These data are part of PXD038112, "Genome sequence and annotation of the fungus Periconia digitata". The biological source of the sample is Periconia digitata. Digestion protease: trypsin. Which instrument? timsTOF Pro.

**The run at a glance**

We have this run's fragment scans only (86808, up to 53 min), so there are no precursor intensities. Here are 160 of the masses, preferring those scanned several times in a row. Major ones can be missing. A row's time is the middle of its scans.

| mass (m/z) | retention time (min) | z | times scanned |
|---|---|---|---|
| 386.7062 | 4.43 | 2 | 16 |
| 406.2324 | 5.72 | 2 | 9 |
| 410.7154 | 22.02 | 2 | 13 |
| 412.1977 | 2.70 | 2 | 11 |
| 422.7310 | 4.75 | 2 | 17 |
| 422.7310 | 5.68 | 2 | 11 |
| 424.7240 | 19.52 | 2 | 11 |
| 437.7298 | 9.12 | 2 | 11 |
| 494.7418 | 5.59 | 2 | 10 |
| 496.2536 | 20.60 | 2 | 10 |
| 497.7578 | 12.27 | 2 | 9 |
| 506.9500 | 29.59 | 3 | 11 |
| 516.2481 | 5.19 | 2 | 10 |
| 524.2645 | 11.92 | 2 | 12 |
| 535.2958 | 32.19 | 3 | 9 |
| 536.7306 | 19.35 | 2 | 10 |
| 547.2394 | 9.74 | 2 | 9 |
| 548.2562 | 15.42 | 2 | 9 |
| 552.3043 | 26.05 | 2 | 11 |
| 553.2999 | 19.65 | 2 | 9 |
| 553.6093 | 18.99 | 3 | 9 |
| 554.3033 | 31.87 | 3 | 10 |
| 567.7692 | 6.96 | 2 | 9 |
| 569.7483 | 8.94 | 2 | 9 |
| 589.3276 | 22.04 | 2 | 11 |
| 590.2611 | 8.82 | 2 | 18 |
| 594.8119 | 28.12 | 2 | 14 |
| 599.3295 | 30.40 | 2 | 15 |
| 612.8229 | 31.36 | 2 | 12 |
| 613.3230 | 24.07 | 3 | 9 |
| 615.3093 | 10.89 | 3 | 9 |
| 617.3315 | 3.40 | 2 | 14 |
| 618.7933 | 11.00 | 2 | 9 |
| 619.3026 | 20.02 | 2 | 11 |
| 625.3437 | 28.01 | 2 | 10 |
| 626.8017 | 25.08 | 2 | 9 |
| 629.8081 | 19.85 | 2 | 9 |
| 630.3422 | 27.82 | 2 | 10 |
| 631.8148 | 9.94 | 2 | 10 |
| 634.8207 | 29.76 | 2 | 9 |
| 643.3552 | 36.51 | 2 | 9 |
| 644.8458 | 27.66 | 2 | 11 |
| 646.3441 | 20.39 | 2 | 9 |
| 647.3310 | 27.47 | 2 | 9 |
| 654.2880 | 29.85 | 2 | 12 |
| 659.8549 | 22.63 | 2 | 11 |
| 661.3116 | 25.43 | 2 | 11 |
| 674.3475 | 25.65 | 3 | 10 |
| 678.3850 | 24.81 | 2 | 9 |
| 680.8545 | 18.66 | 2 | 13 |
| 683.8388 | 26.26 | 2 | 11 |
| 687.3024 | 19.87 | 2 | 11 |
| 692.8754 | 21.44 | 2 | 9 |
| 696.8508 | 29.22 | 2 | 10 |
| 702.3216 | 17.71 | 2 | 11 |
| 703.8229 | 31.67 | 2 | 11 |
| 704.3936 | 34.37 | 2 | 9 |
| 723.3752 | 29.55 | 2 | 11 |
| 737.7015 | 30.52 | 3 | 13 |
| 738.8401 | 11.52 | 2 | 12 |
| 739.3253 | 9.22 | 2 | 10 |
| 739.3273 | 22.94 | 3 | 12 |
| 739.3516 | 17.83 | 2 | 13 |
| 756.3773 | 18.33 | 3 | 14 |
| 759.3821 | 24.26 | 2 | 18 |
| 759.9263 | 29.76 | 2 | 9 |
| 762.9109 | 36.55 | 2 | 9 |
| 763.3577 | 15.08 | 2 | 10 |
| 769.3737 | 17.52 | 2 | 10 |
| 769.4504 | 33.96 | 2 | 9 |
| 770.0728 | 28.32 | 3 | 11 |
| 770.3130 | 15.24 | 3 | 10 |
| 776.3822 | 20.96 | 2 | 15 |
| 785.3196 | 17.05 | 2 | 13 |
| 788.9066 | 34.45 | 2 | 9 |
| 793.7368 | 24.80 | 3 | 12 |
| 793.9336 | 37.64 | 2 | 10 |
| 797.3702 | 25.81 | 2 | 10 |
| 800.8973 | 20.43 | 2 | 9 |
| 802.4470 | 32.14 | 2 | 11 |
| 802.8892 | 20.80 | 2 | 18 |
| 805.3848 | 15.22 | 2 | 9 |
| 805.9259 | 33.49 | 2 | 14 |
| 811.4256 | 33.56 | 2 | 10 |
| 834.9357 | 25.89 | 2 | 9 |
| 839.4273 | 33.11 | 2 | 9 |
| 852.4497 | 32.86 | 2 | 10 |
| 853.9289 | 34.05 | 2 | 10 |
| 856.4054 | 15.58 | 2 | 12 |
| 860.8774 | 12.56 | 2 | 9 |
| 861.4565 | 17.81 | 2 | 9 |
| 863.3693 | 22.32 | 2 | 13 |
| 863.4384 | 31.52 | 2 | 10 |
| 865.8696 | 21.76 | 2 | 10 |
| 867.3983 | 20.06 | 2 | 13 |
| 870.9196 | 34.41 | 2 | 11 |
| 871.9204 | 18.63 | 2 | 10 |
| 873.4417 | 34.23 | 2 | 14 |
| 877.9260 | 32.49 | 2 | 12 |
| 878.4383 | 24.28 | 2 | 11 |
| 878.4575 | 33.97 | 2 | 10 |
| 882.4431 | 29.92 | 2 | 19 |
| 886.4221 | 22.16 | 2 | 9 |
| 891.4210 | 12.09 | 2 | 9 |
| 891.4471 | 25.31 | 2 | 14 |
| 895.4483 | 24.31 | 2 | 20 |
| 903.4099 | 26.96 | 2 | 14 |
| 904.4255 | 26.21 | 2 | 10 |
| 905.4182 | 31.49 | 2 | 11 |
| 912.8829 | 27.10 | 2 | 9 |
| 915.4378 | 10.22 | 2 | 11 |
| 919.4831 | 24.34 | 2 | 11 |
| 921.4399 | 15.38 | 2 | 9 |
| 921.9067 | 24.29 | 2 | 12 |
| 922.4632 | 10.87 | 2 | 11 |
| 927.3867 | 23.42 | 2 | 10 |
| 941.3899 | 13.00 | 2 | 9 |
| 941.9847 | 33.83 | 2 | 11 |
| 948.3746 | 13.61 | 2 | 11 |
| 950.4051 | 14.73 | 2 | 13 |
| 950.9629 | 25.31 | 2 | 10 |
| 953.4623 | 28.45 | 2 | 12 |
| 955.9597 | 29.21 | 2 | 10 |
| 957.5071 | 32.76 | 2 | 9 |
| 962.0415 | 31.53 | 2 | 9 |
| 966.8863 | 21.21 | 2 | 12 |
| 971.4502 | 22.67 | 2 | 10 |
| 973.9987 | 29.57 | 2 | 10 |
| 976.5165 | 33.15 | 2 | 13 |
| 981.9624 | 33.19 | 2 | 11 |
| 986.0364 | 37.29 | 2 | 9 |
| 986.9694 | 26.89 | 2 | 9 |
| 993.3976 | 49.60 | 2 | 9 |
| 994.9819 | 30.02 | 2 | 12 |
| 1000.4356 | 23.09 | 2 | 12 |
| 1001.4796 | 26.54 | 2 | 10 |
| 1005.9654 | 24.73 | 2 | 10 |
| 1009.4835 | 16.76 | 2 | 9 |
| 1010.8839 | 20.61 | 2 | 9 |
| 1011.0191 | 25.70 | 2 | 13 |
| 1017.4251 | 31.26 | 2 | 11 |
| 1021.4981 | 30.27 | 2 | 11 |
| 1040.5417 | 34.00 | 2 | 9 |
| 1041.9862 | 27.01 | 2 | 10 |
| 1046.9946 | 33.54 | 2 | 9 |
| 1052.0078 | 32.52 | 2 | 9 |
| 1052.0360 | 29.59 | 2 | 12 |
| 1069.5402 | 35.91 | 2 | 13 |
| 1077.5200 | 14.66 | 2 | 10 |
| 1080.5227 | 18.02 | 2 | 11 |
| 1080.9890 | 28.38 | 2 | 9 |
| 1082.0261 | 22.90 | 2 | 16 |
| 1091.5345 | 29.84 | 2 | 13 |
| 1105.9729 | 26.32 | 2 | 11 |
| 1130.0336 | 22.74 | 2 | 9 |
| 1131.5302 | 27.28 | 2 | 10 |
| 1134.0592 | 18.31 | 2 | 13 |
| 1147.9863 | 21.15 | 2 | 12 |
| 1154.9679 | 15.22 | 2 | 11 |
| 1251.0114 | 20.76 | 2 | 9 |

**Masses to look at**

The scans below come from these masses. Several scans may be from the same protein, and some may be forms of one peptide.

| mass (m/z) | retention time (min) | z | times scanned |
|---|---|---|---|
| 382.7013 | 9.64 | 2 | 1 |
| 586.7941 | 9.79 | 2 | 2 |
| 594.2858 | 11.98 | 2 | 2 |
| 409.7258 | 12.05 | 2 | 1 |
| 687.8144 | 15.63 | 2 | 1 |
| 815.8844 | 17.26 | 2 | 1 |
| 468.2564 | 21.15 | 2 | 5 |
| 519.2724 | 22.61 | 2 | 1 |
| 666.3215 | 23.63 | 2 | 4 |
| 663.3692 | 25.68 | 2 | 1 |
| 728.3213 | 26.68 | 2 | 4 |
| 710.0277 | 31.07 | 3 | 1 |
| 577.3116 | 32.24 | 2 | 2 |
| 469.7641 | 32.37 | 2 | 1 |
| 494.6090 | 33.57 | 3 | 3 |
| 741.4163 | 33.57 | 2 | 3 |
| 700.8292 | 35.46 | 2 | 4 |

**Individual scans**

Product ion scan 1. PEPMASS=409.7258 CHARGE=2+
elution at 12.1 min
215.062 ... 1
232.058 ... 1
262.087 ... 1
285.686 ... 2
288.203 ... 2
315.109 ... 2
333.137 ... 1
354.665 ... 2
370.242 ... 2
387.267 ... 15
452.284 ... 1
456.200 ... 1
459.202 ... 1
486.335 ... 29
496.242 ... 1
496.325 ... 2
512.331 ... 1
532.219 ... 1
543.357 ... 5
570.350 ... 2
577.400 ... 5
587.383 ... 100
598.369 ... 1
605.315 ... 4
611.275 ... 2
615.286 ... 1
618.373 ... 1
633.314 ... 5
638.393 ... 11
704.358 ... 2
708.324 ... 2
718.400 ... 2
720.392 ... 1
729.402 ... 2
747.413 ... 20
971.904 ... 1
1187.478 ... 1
Best hit: AC(+57.02)TVVLR
Confidence: 0.99
From: T-complex protein 1 subunit beta (PDIGIT_LOCUS14949, A0A9W4XRN8)
Marked peaks:
288.203	y2
387.267	y3
486.335	y4
587.383	y5
747.413	y6
370.242	y3-NH3
570.350	y5-NH3
285.686	y5-NH3 2+
729.402	y6-H2O
315.109	b3-H2O

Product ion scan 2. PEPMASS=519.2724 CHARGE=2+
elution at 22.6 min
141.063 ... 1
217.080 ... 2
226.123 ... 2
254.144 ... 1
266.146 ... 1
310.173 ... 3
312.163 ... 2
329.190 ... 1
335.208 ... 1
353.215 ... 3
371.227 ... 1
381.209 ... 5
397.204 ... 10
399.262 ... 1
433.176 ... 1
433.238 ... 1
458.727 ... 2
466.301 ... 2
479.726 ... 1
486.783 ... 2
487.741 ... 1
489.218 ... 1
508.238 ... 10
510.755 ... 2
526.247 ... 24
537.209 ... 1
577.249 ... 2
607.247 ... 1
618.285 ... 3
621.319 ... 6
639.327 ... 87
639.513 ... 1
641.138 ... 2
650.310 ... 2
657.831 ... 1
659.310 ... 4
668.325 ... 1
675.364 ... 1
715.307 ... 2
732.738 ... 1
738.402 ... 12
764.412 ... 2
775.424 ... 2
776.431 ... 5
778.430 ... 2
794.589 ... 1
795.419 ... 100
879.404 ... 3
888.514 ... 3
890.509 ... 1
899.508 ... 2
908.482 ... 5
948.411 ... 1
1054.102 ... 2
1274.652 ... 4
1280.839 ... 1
Best hit: ELGVIESYK
Confidence: 0.99
From: T-complex protein 1 subunit beta (PDIGIT_LOCUS14949, A0A9W4XRN8)
Marked peaks:
310.173	y2
397.204	y3
526.247	y4
639.327	y5
738.402	y6
795.419	y7
508.238	y4-H2O
621.319	y5-H2O
381.209	b4-H2O
217.080	int(ES)

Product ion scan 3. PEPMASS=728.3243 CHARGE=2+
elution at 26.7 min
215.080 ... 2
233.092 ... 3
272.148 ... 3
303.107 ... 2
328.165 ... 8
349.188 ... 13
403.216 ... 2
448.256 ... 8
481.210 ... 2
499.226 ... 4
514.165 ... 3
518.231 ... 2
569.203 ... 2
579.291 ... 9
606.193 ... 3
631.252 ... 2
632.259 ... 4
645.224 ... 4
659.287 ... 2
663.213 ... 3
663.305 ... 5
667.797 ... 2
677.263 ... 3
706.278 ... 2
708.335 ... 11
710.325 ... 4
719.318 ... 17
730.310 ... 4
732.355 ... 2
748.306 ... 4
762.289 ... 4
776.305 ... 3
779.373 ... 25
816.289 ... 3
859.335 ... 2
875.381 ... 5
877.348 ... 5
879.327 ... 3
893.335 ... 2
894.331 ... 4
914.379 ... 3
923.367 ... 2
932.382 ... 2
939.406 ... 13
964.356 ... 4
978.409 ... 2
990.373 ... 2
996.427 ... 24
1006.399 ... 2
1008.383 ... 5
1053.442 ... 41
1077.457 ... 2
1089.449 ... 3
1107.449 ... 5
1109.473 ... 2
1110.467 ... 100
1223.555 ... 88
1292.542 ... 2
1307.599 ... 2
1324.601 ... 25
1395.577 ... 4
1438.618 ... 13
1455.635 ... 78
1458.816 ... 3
Best hit: MTLGGGC(+57.02)AEMVMAK
Confidence: 0.99
From: T-complex protein 1 subunit beta (PDIGIT_LOCUS14949, A0A9W4XRN8)
Marked peaks:
349.188	y3
448.256	y4
579.291	y5
708.335	y6
779.373	y7
939.406	y8
996.427	y9
1053.442	y10
1110.467	y11
1223.555	y12
1324.601	y13
233.092	b2
677.263	b7
748.306	b8
877.348	b9
1008.383	b10
1107.449	b11
978.409	y9-H2O
518.231	y10-H2O 2+
215.080	b2-H2O
328.165	b3-H2O
499.226	b6-H2O
730.310	b8-H2O
859.335	b9-H2O
990.373	b10-H2O
1089.449	b11-H2O
719.318	p-H2O 2+
1455.635	p

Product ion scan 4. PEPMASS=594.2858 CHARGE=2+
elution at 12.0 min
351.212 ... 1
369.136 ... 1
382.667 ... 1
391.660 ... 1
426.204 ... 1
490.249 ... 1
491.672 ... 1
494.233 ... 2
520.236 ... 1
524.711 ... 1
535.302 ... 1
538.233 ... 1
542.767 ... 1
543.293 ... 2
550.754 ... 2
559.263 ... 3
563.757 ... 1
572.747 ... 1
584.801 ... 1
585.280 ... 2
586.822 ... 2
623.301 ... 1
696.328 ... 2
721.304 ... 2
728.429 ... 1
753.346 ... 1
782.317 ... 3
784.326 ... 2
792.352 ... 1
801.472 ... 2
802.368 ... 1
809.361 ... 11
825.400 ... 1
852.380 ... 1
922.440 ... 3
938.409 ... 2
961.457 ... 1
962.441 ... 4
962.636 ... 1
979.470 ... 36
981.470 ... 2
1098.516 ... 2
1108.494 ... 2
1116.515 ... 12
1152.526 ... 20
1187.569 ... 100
Best hit: AHGINC(+57.02)FVNR
Confidence: 0.99
From: T-complex protein 1 subunit beta (PDIGIT_LOCUS14949, A0A9W4XRN8)
Marked peaks:
535.302	y4
809.361	y6
922.440	y7
979.470	y8
490.249	y8 2+
1116.515	y9
792.352	y6-NH3
962.441	y8-NH3
782.317	b7-H2O
585.280	p-H2O 2+

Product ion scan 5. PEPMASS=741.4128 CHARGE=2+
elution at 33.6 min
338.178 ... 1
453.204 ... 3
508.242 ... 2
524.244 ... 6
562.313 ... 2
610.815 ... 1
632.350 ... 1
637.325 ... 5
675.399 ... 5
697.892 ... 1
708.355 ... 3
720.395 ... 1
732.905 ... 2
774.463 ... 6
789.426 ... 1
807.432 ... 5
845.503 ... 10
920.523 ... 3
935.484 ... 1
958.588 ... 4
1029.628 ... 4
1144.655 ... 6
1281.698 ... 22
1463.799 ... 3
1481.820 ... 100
Best hit: SLHDALAVLSQTVK
Confidence: 0.99
From: T-complex protein 1 subunit beta (PDIGIT_LOCUS14949, A0A9W4XRN8)
Marked peaks:
562.313	y5
675.399	y6
774.463	y7
845.503	y8
958.588	y9
1029.628	y10
1144.655	y11
1281.698	y12
697.892	y13 2+
338.178	b3
453.204	b4
524.244	b5
637.325	b6
708.355	b7
807.432	b8
920.523	b9
632.350	y12-H2O 2+
789.426	b8-H2O
732.905	p-NH3 2+
1481.820	p

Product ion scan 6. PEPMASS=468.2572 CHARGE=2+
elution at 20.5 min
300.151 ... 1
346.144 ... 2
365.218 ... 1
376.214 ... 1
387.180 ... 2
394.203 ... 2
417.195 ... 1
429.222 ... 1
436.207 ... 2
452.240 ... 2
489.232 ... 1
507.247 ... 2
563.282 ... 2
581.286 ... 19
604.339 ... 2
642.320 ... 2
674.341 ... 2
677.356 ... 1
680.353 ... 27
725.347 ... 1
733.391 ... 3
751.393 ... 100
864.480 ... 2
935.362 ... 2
Best hit: AIAVESFAK
Confidence: 0.99
From: T-complex protein 1 subunit beta (PDIGIT_LOCUS14949, A0A9W4XRN8)
Marked peaks:
365.218	y3
452.240	y4
581.286	y5
680.353	y6
751.393	y7
864.480	y8
563.282	y5-H2O
733.391	y7-H2O
300.151	int(AVE)

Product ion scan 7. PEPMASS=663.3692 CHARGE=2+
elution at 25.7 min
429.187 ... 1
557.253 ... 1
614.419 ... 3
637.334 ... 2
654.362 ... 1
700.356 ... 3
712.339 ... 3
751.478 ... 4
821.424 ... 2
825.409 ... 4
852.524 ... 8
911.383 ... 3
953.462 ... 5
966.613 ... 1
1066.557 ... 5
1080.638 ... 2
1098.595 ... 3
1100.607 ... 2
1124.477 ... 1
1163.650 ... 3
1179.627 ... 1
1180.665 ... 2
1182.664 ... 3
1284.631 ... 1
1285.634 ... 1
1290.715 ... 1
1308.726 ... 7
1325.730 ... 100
Best hit: GSTDLTHIQIIK
Confidence: 0.99
From: T-complex protein 1 subunit beta (PDIGIT_LOCUS14949, A0A9W4XRN8)
Marked peaks:
614.419	y5
751.478	y6
852.524	y7
1080.638	y9
825.409	b8
953.462	b9
1066.557	b10
1179.627	b11
557.253	b6-H2O
654.362	p-H2O 2+
1325.730	p

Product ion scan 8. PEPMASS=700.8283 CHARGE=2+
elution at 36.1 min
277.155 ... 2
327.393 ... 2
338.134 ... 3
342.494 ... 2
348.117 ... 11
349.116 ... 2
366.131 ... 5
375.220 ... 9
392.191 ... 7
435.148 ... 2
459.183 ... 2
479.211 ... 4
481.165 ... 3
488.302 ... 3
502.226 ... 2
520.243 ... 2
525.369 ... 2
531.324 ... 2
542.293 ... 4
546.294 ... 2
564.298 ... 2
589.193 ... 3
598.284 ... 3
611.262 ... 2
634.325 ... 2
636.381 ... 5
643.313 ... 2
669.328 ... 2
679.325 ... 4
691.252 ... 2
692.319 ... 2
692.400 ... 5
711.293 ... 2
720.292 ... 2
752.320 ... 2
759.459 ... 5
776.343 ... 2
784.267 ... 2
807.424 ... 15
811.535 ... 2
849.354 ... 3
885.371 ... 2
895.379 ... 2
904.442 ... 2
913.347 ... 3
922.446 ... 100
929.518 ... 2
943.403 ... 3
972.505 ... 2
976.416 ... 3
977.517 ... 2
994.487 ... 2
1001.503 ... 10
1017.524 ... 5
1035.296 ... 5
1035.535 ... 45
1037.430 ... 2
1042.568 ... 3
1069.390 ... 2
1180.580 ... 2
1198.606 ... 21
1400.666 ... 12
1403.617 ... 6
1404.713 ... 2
Best hit: DSYLDDGFILDK
Confidence: 0.99
From: T-complex protein 1 subunit beta (PDIGIT_LOCUS14949, A0A9W4XRN8)
Marked peaks:
375.220	y3
488.302	y4
692.400	y6
807.424	y7
922.446	y8
1035.535	y9
1198.606	y10
643.313	y11 2+
366.131	b3
479.211	b4
913.347	b8
904.442	y8-H2O
1017.524	y9-H2O
1180.580	y10-H2O
634.325	y11-H2O 2+
348.117	b3-H2O
691.252	b6-H2O
338.134	a3
692.319	p-NH3 2+
277.155	int(YL)
435.148	int(DDGF)

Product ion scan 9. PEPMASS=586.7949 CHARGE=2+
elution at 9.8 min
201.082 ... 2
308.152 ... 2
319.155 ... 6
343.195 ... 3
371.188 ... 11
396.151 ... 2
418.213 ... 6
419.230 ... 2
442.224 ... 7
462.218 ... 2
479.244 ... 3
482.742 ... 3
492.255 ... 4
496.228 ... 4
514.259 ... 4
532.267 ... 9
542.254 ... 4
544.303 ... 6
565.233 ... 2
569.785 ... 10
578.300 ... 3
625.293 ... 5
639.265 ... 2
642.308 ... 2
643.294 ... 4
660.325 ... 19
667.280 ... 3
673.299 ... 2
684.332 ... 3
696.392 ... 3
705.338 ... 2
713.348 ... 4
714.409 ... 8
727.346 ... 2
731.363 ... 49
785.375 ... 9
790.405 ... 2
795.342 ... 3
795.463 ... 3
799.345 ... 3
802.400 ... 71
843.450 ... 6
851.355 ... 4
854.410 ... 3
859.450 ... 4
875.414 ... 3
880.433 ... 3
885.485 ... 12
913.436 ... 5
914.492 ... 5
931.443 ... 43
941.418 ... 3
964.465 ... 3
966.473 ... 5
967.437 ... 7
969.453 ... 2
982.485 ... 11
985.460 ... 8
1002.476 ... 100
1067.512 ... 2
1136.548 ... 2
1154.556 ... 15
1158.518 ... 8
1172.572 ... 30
Best hit: AVAEAAQNVDGK
Confidence: 0.99
From: T-complex protein 1 subunit beta (PDIGIT_LOCUS14949, A0A9W4XRN8)
Marked peaks:
319.155	y3
532.267	y5
660.325	y6
731.363	y7
802.400	y8
931.443	y9
1002.476	y10
371.188	b4
442.224	b5
969.453	b10
514.259	y5-H2O
642.308	y6-H2O
643.294	y6-NH3
713.348	y7-H2O
785.375	y8-NH3
913.436	y9-H2O
985.460	y10-NH3
343.195	a4
1172.572	p

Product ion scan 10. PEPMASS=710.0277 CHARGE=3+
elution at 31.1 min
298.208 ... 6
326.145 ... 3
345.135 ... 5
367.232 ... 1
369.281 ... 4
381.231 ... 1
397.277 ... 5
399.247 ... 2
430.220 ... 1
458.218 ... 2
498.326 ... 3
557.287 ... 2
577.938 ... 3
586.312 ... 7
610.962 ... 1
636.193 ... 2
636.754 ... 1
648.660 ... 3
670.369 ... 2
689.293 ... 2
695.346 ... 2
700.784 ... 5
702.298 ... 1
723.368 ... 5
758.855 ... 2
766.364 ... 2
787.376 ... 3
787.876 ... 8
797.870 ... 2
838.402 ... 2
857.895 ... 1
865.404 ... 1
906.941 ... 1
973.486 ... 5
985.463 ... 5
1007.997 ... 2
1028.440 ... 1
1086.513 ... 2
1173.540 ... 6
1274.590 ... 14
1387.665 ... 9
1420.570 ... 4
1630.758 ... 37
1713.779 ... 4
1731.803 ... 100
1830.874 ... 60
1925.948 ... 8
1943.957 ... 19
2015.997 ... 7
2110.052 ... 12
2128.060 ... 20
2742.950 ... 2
Best hit: LALVTGGEITSTFDHPENVK
Confidence: 0.99
From: T-complex protein 1 subunit beta (PDIGIT_LOCUS14949, A0A9W4XRN8)
Marked peaks:
586.312	y5
723.368	y6
838.402	y7
985.463	y8
1086.513	y9
1173.540	y10
1274.590	y11
1387.665	y12
758.855	y13 2+
787.376	y14 2+
1630.758	y15
1731.803	y16
1830.874	y17
610.962	y17 3+
1943.957	y18
648.660	y18 3+
1007.997	y19 2+
298.208	b3
397.277	b4
498.326	b5
1713.779	y16-H2O
857.895	y16-NH3 2+
906.941	y17-H2O 2+
1925.948	y18-H2O
369.281	a4
2128.060	p
345.135	int(TGGE)

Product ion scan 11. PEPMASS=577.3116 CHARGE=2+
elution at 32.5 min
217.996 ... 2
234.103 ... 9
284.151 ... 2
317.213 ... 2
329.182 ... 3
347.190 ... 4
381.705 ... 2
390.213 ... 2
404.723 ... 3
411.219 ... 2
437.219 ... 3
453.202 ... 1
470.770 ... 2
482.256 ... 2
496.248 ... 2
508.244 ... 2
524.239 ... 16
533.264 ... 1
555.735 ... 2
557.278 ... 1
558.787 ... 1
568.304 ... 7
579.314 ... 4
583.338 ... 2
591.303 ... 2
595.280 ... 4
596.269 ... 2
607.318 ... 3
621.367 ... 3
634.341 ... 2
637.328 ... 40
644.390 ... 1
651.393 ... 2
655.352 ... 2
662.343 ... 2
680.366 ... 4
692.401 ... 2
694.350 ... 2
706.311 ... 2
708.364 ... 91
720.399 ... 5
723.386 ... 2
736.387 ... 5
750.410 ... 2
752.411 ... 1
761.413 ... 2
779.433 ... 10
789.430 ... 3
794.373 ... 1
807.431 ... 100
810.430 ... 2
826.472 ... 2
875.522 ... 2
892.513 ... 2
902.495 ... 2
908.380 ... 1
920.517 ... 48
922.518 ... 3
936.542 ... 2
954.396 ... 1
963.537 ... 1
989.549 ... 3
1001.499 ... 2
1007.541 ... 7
Relative to scan 5, this peptide measures about 328.20 Da lighter. Recurring here: that scan's b4, b5, b6, b7, b8 and b9. Moved by the same mass: scan 5's y5 to 234.103 (y2 here), y6 to 347.190 (y3 here).
Best hit: SLHDALAVLSQ
Confidence: 0.99
From: T-complex protein 1 subunit beta (PDIGIT_LOCUS14949, A0A9W4XRN8)
Marked peaks:
234.103	y2
347.190	y3
453.202	b4
524.239	b5
637.328	b6
708.364	b7
807.431	b8
920.517	b9
1007.541	b10
329.182	y3-H2O
789.430	b8-H2O
902.495	b9-H2O
989.549	b10-H2O
496.248	a5
680.366	a7
779.433	a8
892.513	a9
568.304	p-H2O 2+

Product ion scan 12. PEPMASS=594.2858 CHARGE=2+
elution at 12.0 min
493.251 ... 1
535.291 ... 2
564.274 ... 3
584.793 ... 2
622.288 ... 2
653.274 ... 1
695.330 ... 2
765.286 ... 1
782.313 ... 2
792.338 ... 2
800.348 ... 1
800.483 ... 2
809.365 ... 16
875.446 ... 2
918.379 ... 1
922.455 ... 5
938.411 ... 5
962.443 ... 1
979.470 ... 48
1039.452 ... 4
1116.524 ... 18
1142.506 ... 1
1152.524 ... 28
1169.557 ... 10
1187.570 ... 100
Same precursor as scan 4 and at about the same time. Recurring here: that scan's y4, y6, y7, y8 and y9.
Best hit: AHGINC(+57.02)FVNR
Confidence: 0.99
From: T-complex protein 1 subunit beta (PDIGIT_LOCUS14949, A0A9W4XRN8)
Marked peaks:
535.291	y4
695.330	y5
809.365	y6
922.455	y7
979.470	y8
1116.524	y9
493.251	b5
653.274	b6
800.348	b7
792.338	y6-NH3
962.443	y8-NH3
1187.570	p

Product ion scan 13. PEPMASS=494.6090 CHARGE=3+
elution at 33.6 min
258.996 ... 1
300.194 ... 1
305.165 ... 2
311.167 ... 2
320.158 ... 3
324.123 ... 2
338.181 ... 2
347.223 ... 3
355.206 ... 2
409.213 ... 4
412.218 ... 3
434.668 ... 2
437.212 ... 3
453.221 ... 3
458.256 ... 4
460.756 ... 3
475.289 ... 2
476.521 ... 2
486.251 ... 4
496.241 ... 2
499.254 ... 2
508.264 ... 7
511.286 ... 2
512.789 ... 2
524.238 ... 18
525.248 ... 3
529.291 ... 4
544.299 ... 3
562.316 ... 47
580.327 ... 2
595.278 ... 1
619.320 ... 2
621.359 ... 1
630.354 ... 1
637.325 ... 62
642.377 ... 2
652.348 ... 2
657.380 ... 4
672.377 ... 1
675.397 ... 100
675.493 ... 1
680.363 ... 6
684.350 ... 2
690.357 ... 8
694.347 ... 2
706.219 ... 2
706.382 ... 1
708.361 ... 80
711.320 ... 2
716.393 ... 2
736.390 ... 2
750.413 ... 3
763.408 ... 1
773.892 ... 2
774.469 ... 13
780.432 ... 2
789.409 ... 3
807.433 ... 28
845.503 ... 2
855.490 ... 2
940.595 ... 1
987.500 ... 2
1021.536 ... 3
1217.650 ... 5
Same neutral mass as scan 5, in a different charge state and at about the same time. The peaks in common include that scan's b5, b6, b7, b8, y5, y6, y7 and y8.
Best hit: SLHDALAVLSQTVK
Confidence: 0.99
From: T-complex protein 1 subunit beta (PDIGIT_LOCUS14949, A0A9W4XRN8)
Marked peaks:
347.223	y3
475.289	y4
562.316	y5
675.397	y6
774.469	y7
845.503	y8
338.181	b3
524.238	b5
637.325	b6
708.361	b7
807.433	b8
460.756	b9 2+
458.256	y4-NH3
544.299	y5-H2O
657.380	y6-H2O
940.595	y9-H2O
619.320	b6-H2O
690.357	b7-H2O
789.409	b8-H2O
680.363	a7
437.212	int(LHDA)

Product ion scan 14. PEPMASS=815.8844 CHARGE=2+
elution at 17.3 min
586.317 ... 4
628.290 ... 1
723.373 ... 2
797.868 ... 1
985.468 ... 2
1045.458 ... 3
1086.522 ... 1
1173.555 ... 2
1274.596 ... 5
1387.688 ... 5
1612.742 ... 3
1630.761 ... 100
Against scan 10, this peptide measures about 497.31 Da lighter. The peaks in common include that scan's y5, y6, y8, y9, y10, y11 and y12.
Best hit: GGEITSTFDHPENVK
Confidence: 0.99
From: T-complex protein 1 subunit beta (PDIGIT_LOCUS14949, A0A9W4XRN8)
Marked peaks:
586.317	y5
723.373	y6
985.468	y8
1086.522	y9
1173.555	y10
1274.596	y11
1387.688	y12
1045.458	b10
628.290	b7-H2O
1630.761	p

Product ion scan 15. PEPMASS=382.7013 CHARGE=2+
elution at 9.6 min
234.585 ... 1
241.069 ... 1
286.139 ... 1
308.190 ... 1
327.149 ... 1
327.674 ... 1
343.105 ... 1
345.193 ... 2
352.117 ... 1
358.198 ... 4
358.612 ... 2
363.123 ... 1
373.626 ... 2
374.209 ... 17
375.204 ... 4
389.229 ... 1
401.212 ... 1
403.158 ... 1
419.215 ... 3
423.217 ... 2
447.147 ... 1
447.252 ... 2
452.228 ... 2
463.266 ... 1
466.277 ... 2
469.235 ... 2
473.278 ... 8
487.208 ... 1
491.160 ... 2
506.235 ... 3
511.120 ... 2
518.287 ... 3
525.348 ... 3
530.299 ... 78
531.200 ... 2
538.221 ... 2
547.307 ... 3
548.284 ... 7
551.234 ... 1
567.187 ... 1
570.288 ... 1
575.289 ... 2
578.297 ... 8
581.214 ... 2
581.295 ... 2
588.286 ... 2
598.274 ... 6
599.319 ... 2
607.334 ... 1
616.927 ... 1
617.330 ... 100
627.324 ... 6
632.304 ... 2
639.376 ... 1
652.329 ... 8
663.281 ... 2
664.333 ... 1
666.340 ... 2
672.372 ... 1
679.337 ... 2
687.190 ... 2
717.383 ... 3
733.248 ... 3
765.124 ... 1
Best hit: FSGVAAGR
Confidence: 0.60
From: T-complex protein 1 subunit beta (PDIGIT_LOCUS14949, A0A9W4XRN8), if the peptide is right
Marked peaks:
374.209	y4
473.278	y5
530.299	y6
617.330	y7
599.319	y7-H2O

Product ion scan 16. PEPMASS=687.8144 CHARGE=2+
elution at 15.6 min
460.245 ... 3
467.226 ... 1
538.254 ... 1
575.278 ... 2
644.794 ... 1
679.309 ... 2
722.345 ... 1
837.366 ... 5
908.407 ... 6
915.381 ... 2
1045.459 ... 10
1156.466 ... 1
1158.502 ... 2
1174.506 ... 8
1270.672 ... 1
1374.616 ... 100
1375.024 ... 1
Best hit: SIEHADFDGVER
Confidence: 0.99
From: T-complex protein 1 subunit beta (PDIGIT_LOCUS14949, A0A9W4XRN8)
Marked peaks:
460.245	y4
575.278	y5
722.345	y6
837.366	y7
908.407	y8
1045.459	y9
1174.506	y10
467.226	b4
538.254	b5
915.381	b8
679.309	p-NH3 2+
1374.616	p

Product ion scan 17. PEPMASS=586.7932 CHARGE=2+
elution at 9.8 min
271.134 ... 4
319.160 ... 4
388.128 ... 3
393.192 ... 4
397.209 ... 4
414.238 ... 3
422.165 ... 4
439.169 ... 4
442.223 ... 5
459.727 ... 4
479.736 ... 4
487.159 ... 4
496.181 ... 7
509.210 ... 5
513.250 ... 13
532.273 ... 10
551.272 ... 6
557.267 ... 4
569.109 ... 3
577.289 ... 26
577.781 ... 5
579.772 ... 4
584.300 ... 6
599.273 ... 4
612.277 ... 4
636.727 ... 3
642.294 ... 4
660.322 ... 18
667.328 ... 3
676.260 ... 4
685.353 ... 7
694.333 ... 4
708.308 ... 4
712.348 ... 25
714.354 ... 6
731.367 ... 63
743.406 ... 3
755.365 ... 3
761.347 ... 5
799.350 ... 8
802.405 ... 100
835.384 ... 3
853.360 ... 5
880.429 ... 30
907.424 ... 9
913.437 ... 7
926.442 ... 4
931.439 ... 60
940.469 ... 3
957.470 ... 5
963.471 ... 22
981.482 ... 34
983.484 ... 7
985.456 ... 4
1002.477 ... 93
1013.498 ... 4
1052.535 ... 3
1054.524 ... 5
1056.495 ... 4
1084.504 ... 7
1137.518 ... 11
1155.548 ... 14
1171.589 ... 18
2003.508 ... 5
Same precursor as scan 9 and at about the same time. Recurring here: that scan's b5, y3, y5, y6, y7, y8, y9 and y10.
Best hit: AVAEAAQNVDGK
Confidence: 0.99
From: T-complex protein 1 subunit beta (PDIGIT_LOCUS14949, A0A9W4XRN8)
Marked peaks:
319.160	y3
532.273	y5
660.322	y6
731.367	y7
802.405	y8
931.439	y9
1002.477	y10
551.272	y11 2+
442.223	b5
755.365	b8
714.354	y7-NH3
393.192	y8-NH3 2+
913.437	y9-H2O
985.456	y10-NH3
1084.504	y11-NH3
577.781	p-H2O 2+

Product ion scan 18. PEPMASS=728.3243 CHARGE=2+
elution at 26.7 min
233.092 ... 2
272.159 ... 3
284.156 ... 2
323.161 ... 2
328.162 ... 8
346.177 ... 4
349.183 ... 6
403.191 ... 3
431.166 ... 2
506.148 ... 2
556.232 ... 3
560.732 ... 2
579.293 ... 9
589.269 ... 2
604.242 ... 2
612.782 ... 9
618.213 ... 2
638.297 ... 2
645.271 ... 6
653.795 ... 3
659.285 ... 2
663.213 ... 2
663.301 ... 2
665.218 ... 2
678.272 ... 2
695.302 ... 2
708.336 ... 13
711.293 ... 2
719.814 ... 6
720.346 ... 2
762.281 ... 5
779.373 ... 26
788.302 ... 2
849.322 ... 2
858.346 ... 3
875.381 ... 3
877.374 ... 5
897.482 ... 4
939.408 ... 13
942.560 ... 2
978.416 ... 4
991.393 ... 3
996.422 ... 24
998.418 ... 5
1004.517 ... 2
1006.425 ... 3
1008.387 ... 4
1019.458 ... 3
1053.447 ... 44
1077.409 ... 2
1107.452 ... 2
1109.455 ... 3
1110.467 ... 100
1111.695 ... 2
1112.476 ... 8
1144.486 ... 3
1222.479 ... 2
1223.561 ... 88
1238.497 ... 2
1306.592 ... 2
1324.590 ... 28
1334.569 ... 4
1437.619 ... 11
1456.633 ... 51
The same precursor as scan 3 and at about the same time. The peaks in common include that scan's y6, y7, y8, y9, y10, y11, y12 and y13.
Best hit: MTLGGGC(+57.02)AEMVMAK
Confidence: 0.99
From: T-complex protein 1 subunit beta (PDIGIT_LOCUS14949, A0A9W4XRN8)
Marked peaks:
349.183	y3
579.293	y5
708.336	y6
779.373	y7
939.408	y8
996.422	y9
1053.447	y10
1110.467	y11
1223.561	y12
1324.590	y13
233.092	b2
346.177	b3
403.191	b4
1008.387	b10
1107.452	b11
1238.497	b12
978.416	y9-H2O
1306.592	y13-H2O
653.795	y13-H2O 2+
328.162	b3-H2O
719.814	p-NH3 2+
272.159	int(TLG)

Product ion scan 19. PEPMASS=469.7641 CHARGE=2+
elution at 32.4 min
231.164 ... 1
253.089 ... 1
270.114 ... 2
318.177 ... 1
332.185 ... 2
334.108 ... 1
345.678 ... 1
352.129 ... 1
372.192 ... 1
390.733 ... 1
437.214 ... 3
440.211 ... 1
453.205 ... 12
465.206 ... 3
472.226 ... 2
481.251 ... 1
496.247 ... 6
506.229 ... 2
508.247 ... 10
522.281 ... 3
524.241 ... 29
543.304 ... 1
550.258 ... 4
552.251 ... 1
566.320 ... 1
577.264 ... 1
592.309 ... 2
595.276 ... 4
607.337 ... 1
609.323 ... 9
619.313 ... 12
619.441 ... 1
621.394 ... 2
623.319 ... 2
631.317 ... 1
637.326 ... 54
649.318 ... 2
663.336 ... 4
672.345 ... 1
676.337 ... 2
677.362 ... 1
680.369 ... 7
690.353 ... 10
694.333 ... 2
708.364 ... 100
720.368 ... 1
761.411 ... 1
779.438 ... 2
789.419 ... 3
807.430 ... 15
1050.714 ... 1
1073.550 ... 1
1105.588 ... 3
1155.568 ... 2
Against scan 11, the neutral mass is about 215.10 Da lighter. Recurring here: scan 11's b4, b5, b6, b7 and b8.
Best hit: SLHDALAVL
Confidence: 0.99
From: T-complex protein 1 subunit beta (PDIGIT_LOCUS14949, A0A9W4XRN8)
Marked peaks:
453.205	b4
524.241	b5
637.326	b6
708.364	b7
807.430	b8
506.229	b5-H2O
619.313	b6-H2O
690.353	b7-H2O
345.678	b7-H2O 2+
789.419	b8-H2O
496.247	a5
680.369	a7
779.438	a8
253.089	int(HD)
437.214	int(LHDA)

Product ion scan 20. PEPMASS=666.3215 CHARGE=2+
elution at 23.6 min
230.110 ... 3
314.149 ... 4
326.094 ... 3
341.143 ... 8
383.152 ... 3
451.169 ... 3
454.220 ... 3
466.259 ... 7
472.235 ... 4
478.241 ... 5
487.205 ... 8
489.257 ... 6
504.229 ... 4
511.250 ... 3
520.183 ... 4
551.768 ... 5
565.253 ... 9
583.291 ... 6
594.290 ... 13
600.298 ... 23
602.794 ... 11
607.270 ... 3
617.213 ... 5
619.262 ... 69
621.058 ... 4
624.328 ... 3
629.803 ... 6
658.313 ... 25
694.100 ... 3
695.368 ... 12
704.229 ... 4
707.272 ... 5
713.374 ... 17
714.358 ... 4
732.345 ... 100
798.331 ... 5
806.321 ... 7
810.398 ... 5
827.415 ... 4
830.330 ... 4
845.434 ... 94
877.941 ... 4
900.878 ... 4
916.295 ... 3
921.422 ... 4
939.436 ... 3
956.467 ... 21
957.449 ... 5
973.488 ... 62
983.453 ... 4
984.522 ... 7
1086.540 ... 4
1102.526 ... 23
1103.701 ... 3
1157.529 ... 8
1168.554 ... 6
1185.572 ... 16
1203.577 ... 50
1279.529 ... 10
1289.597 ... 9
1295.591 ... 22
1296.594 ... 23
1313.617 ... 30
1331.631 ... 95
Best hit: GATEQLLDEAER
Confidence: 0.99
From: T-complex protein 1 subunit beta (PDIGIT_LOCUS14949, A0A9W4XRN8)
Marked peaks:
504.229	y4
619.262	y5
732.345	y6
845.434	y7
973.488	y8
1102.526	y9
551.768	y9 2+
1203.577	y10
230.110	b3
487.205	b5
600.298	b6
713.374	b7
957.449	b9
1157.529	b11
827.415	y7-H2O
956.467	y8-NH3
478.241	y8-H2O 2+
1185.572	y10-H2O
341.143	b4-H2O
695.368	b7-H2O
810.398	b8-H2O
939.436	b9-H2O
1331.631	p
472.235	int(TEQL)

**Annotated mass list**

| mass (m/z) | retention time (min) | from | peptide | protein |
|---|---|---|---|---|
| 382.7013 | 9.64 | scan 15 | FSGVAAGR (uncertain) | T-complex protein 1 subunit beta (A0A9W4XRN8), if the peptide is right |
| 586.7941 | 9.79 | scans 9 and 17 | AVAEAAQNVDGK | T-complex protein 1 subunit beta (A0A9W4XRN8) |
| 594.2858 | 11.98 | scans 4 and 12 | AHGINC(+57.02)FVNR | T-complex protein 1 subunit beta (A0A9W4XRN8) |
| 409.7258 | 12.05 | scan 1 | AC(+57.02)TVVLR | T-complex protein 1 subunit beta (A0A9W4XRN8) |
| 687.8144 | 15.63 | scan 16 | SIEHADFDGVER | T-complex protein 1 subunit beta (A0A9W4XRN8) |
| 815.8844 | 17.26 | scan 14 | GGEITSTFDHPENVK | T-complex protein 1 subunit beta (A0A9W4XRN8) |
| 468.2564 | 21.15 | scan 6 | AIAVESFAK | T-complex protein 1 subunit beta (A0A9W4XRN8) |
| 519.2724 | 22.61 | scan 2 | ELGVIESYK | T-complex protein 1 subunit beta (A0A9W4XRN8) |
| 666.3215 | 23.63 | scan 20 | GATEQLLDEAER | T-complex protein 1 subunit beta (A0A9W4XRN8) |
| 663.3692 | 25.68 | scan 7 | GSTDLTHIQIIK | T-complex protein 1 subunit beta (A0A9W4XRN8) |
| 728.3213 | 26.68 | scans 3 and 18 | MTLGGGC(+57.02)AEMVMAK | T-complex protein 1 subunit beta (A0A9W4XRN8) |
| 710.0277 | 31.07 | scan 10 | LALVTGGEITSTFDHPENVK | T-complex protein 1 subunit beta (A0A9W4XRN8) |
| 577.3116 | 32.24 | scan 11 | SLHDALAVLSQ | T-complex protein 1 subunit beta (A0A9W4XRN8) |
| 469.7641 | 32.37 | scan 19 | SLHDALAVL | T-complex protein 1 subunit beta (A0A9W4XRN8) |
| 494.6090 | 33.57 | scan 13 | SLHDALAVLSQTVK | T-complex protein 1 subunit beta (A0A9W4XRN8) |
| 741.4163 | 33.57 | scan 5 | SLHDALAVLSQTVK | T-complex protein 1 subunit beta (A0A9W4XRN8) |
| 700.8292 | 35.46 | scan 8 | DSYLDDGFILDK | T-complex protein 1 subunit beta (A0A9W4XRN8) |

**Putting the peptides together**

- Scans 1, 2, 3, 4, 5, 6, 7, 8, 9, 10, 11, 12, 13, 14, 16, 17, 18, 19 and 20: 15 peptides of T-complex protein 1 subunit beta (PDIGIT_LOCUS14949, A0A9W4XRN8). These scans cover residues 189-200, 208-219, 281-290, 308-339, 367-399, 403-428, 430-438 and 489-497 of its 530 residues. Scan 15 may belong here too.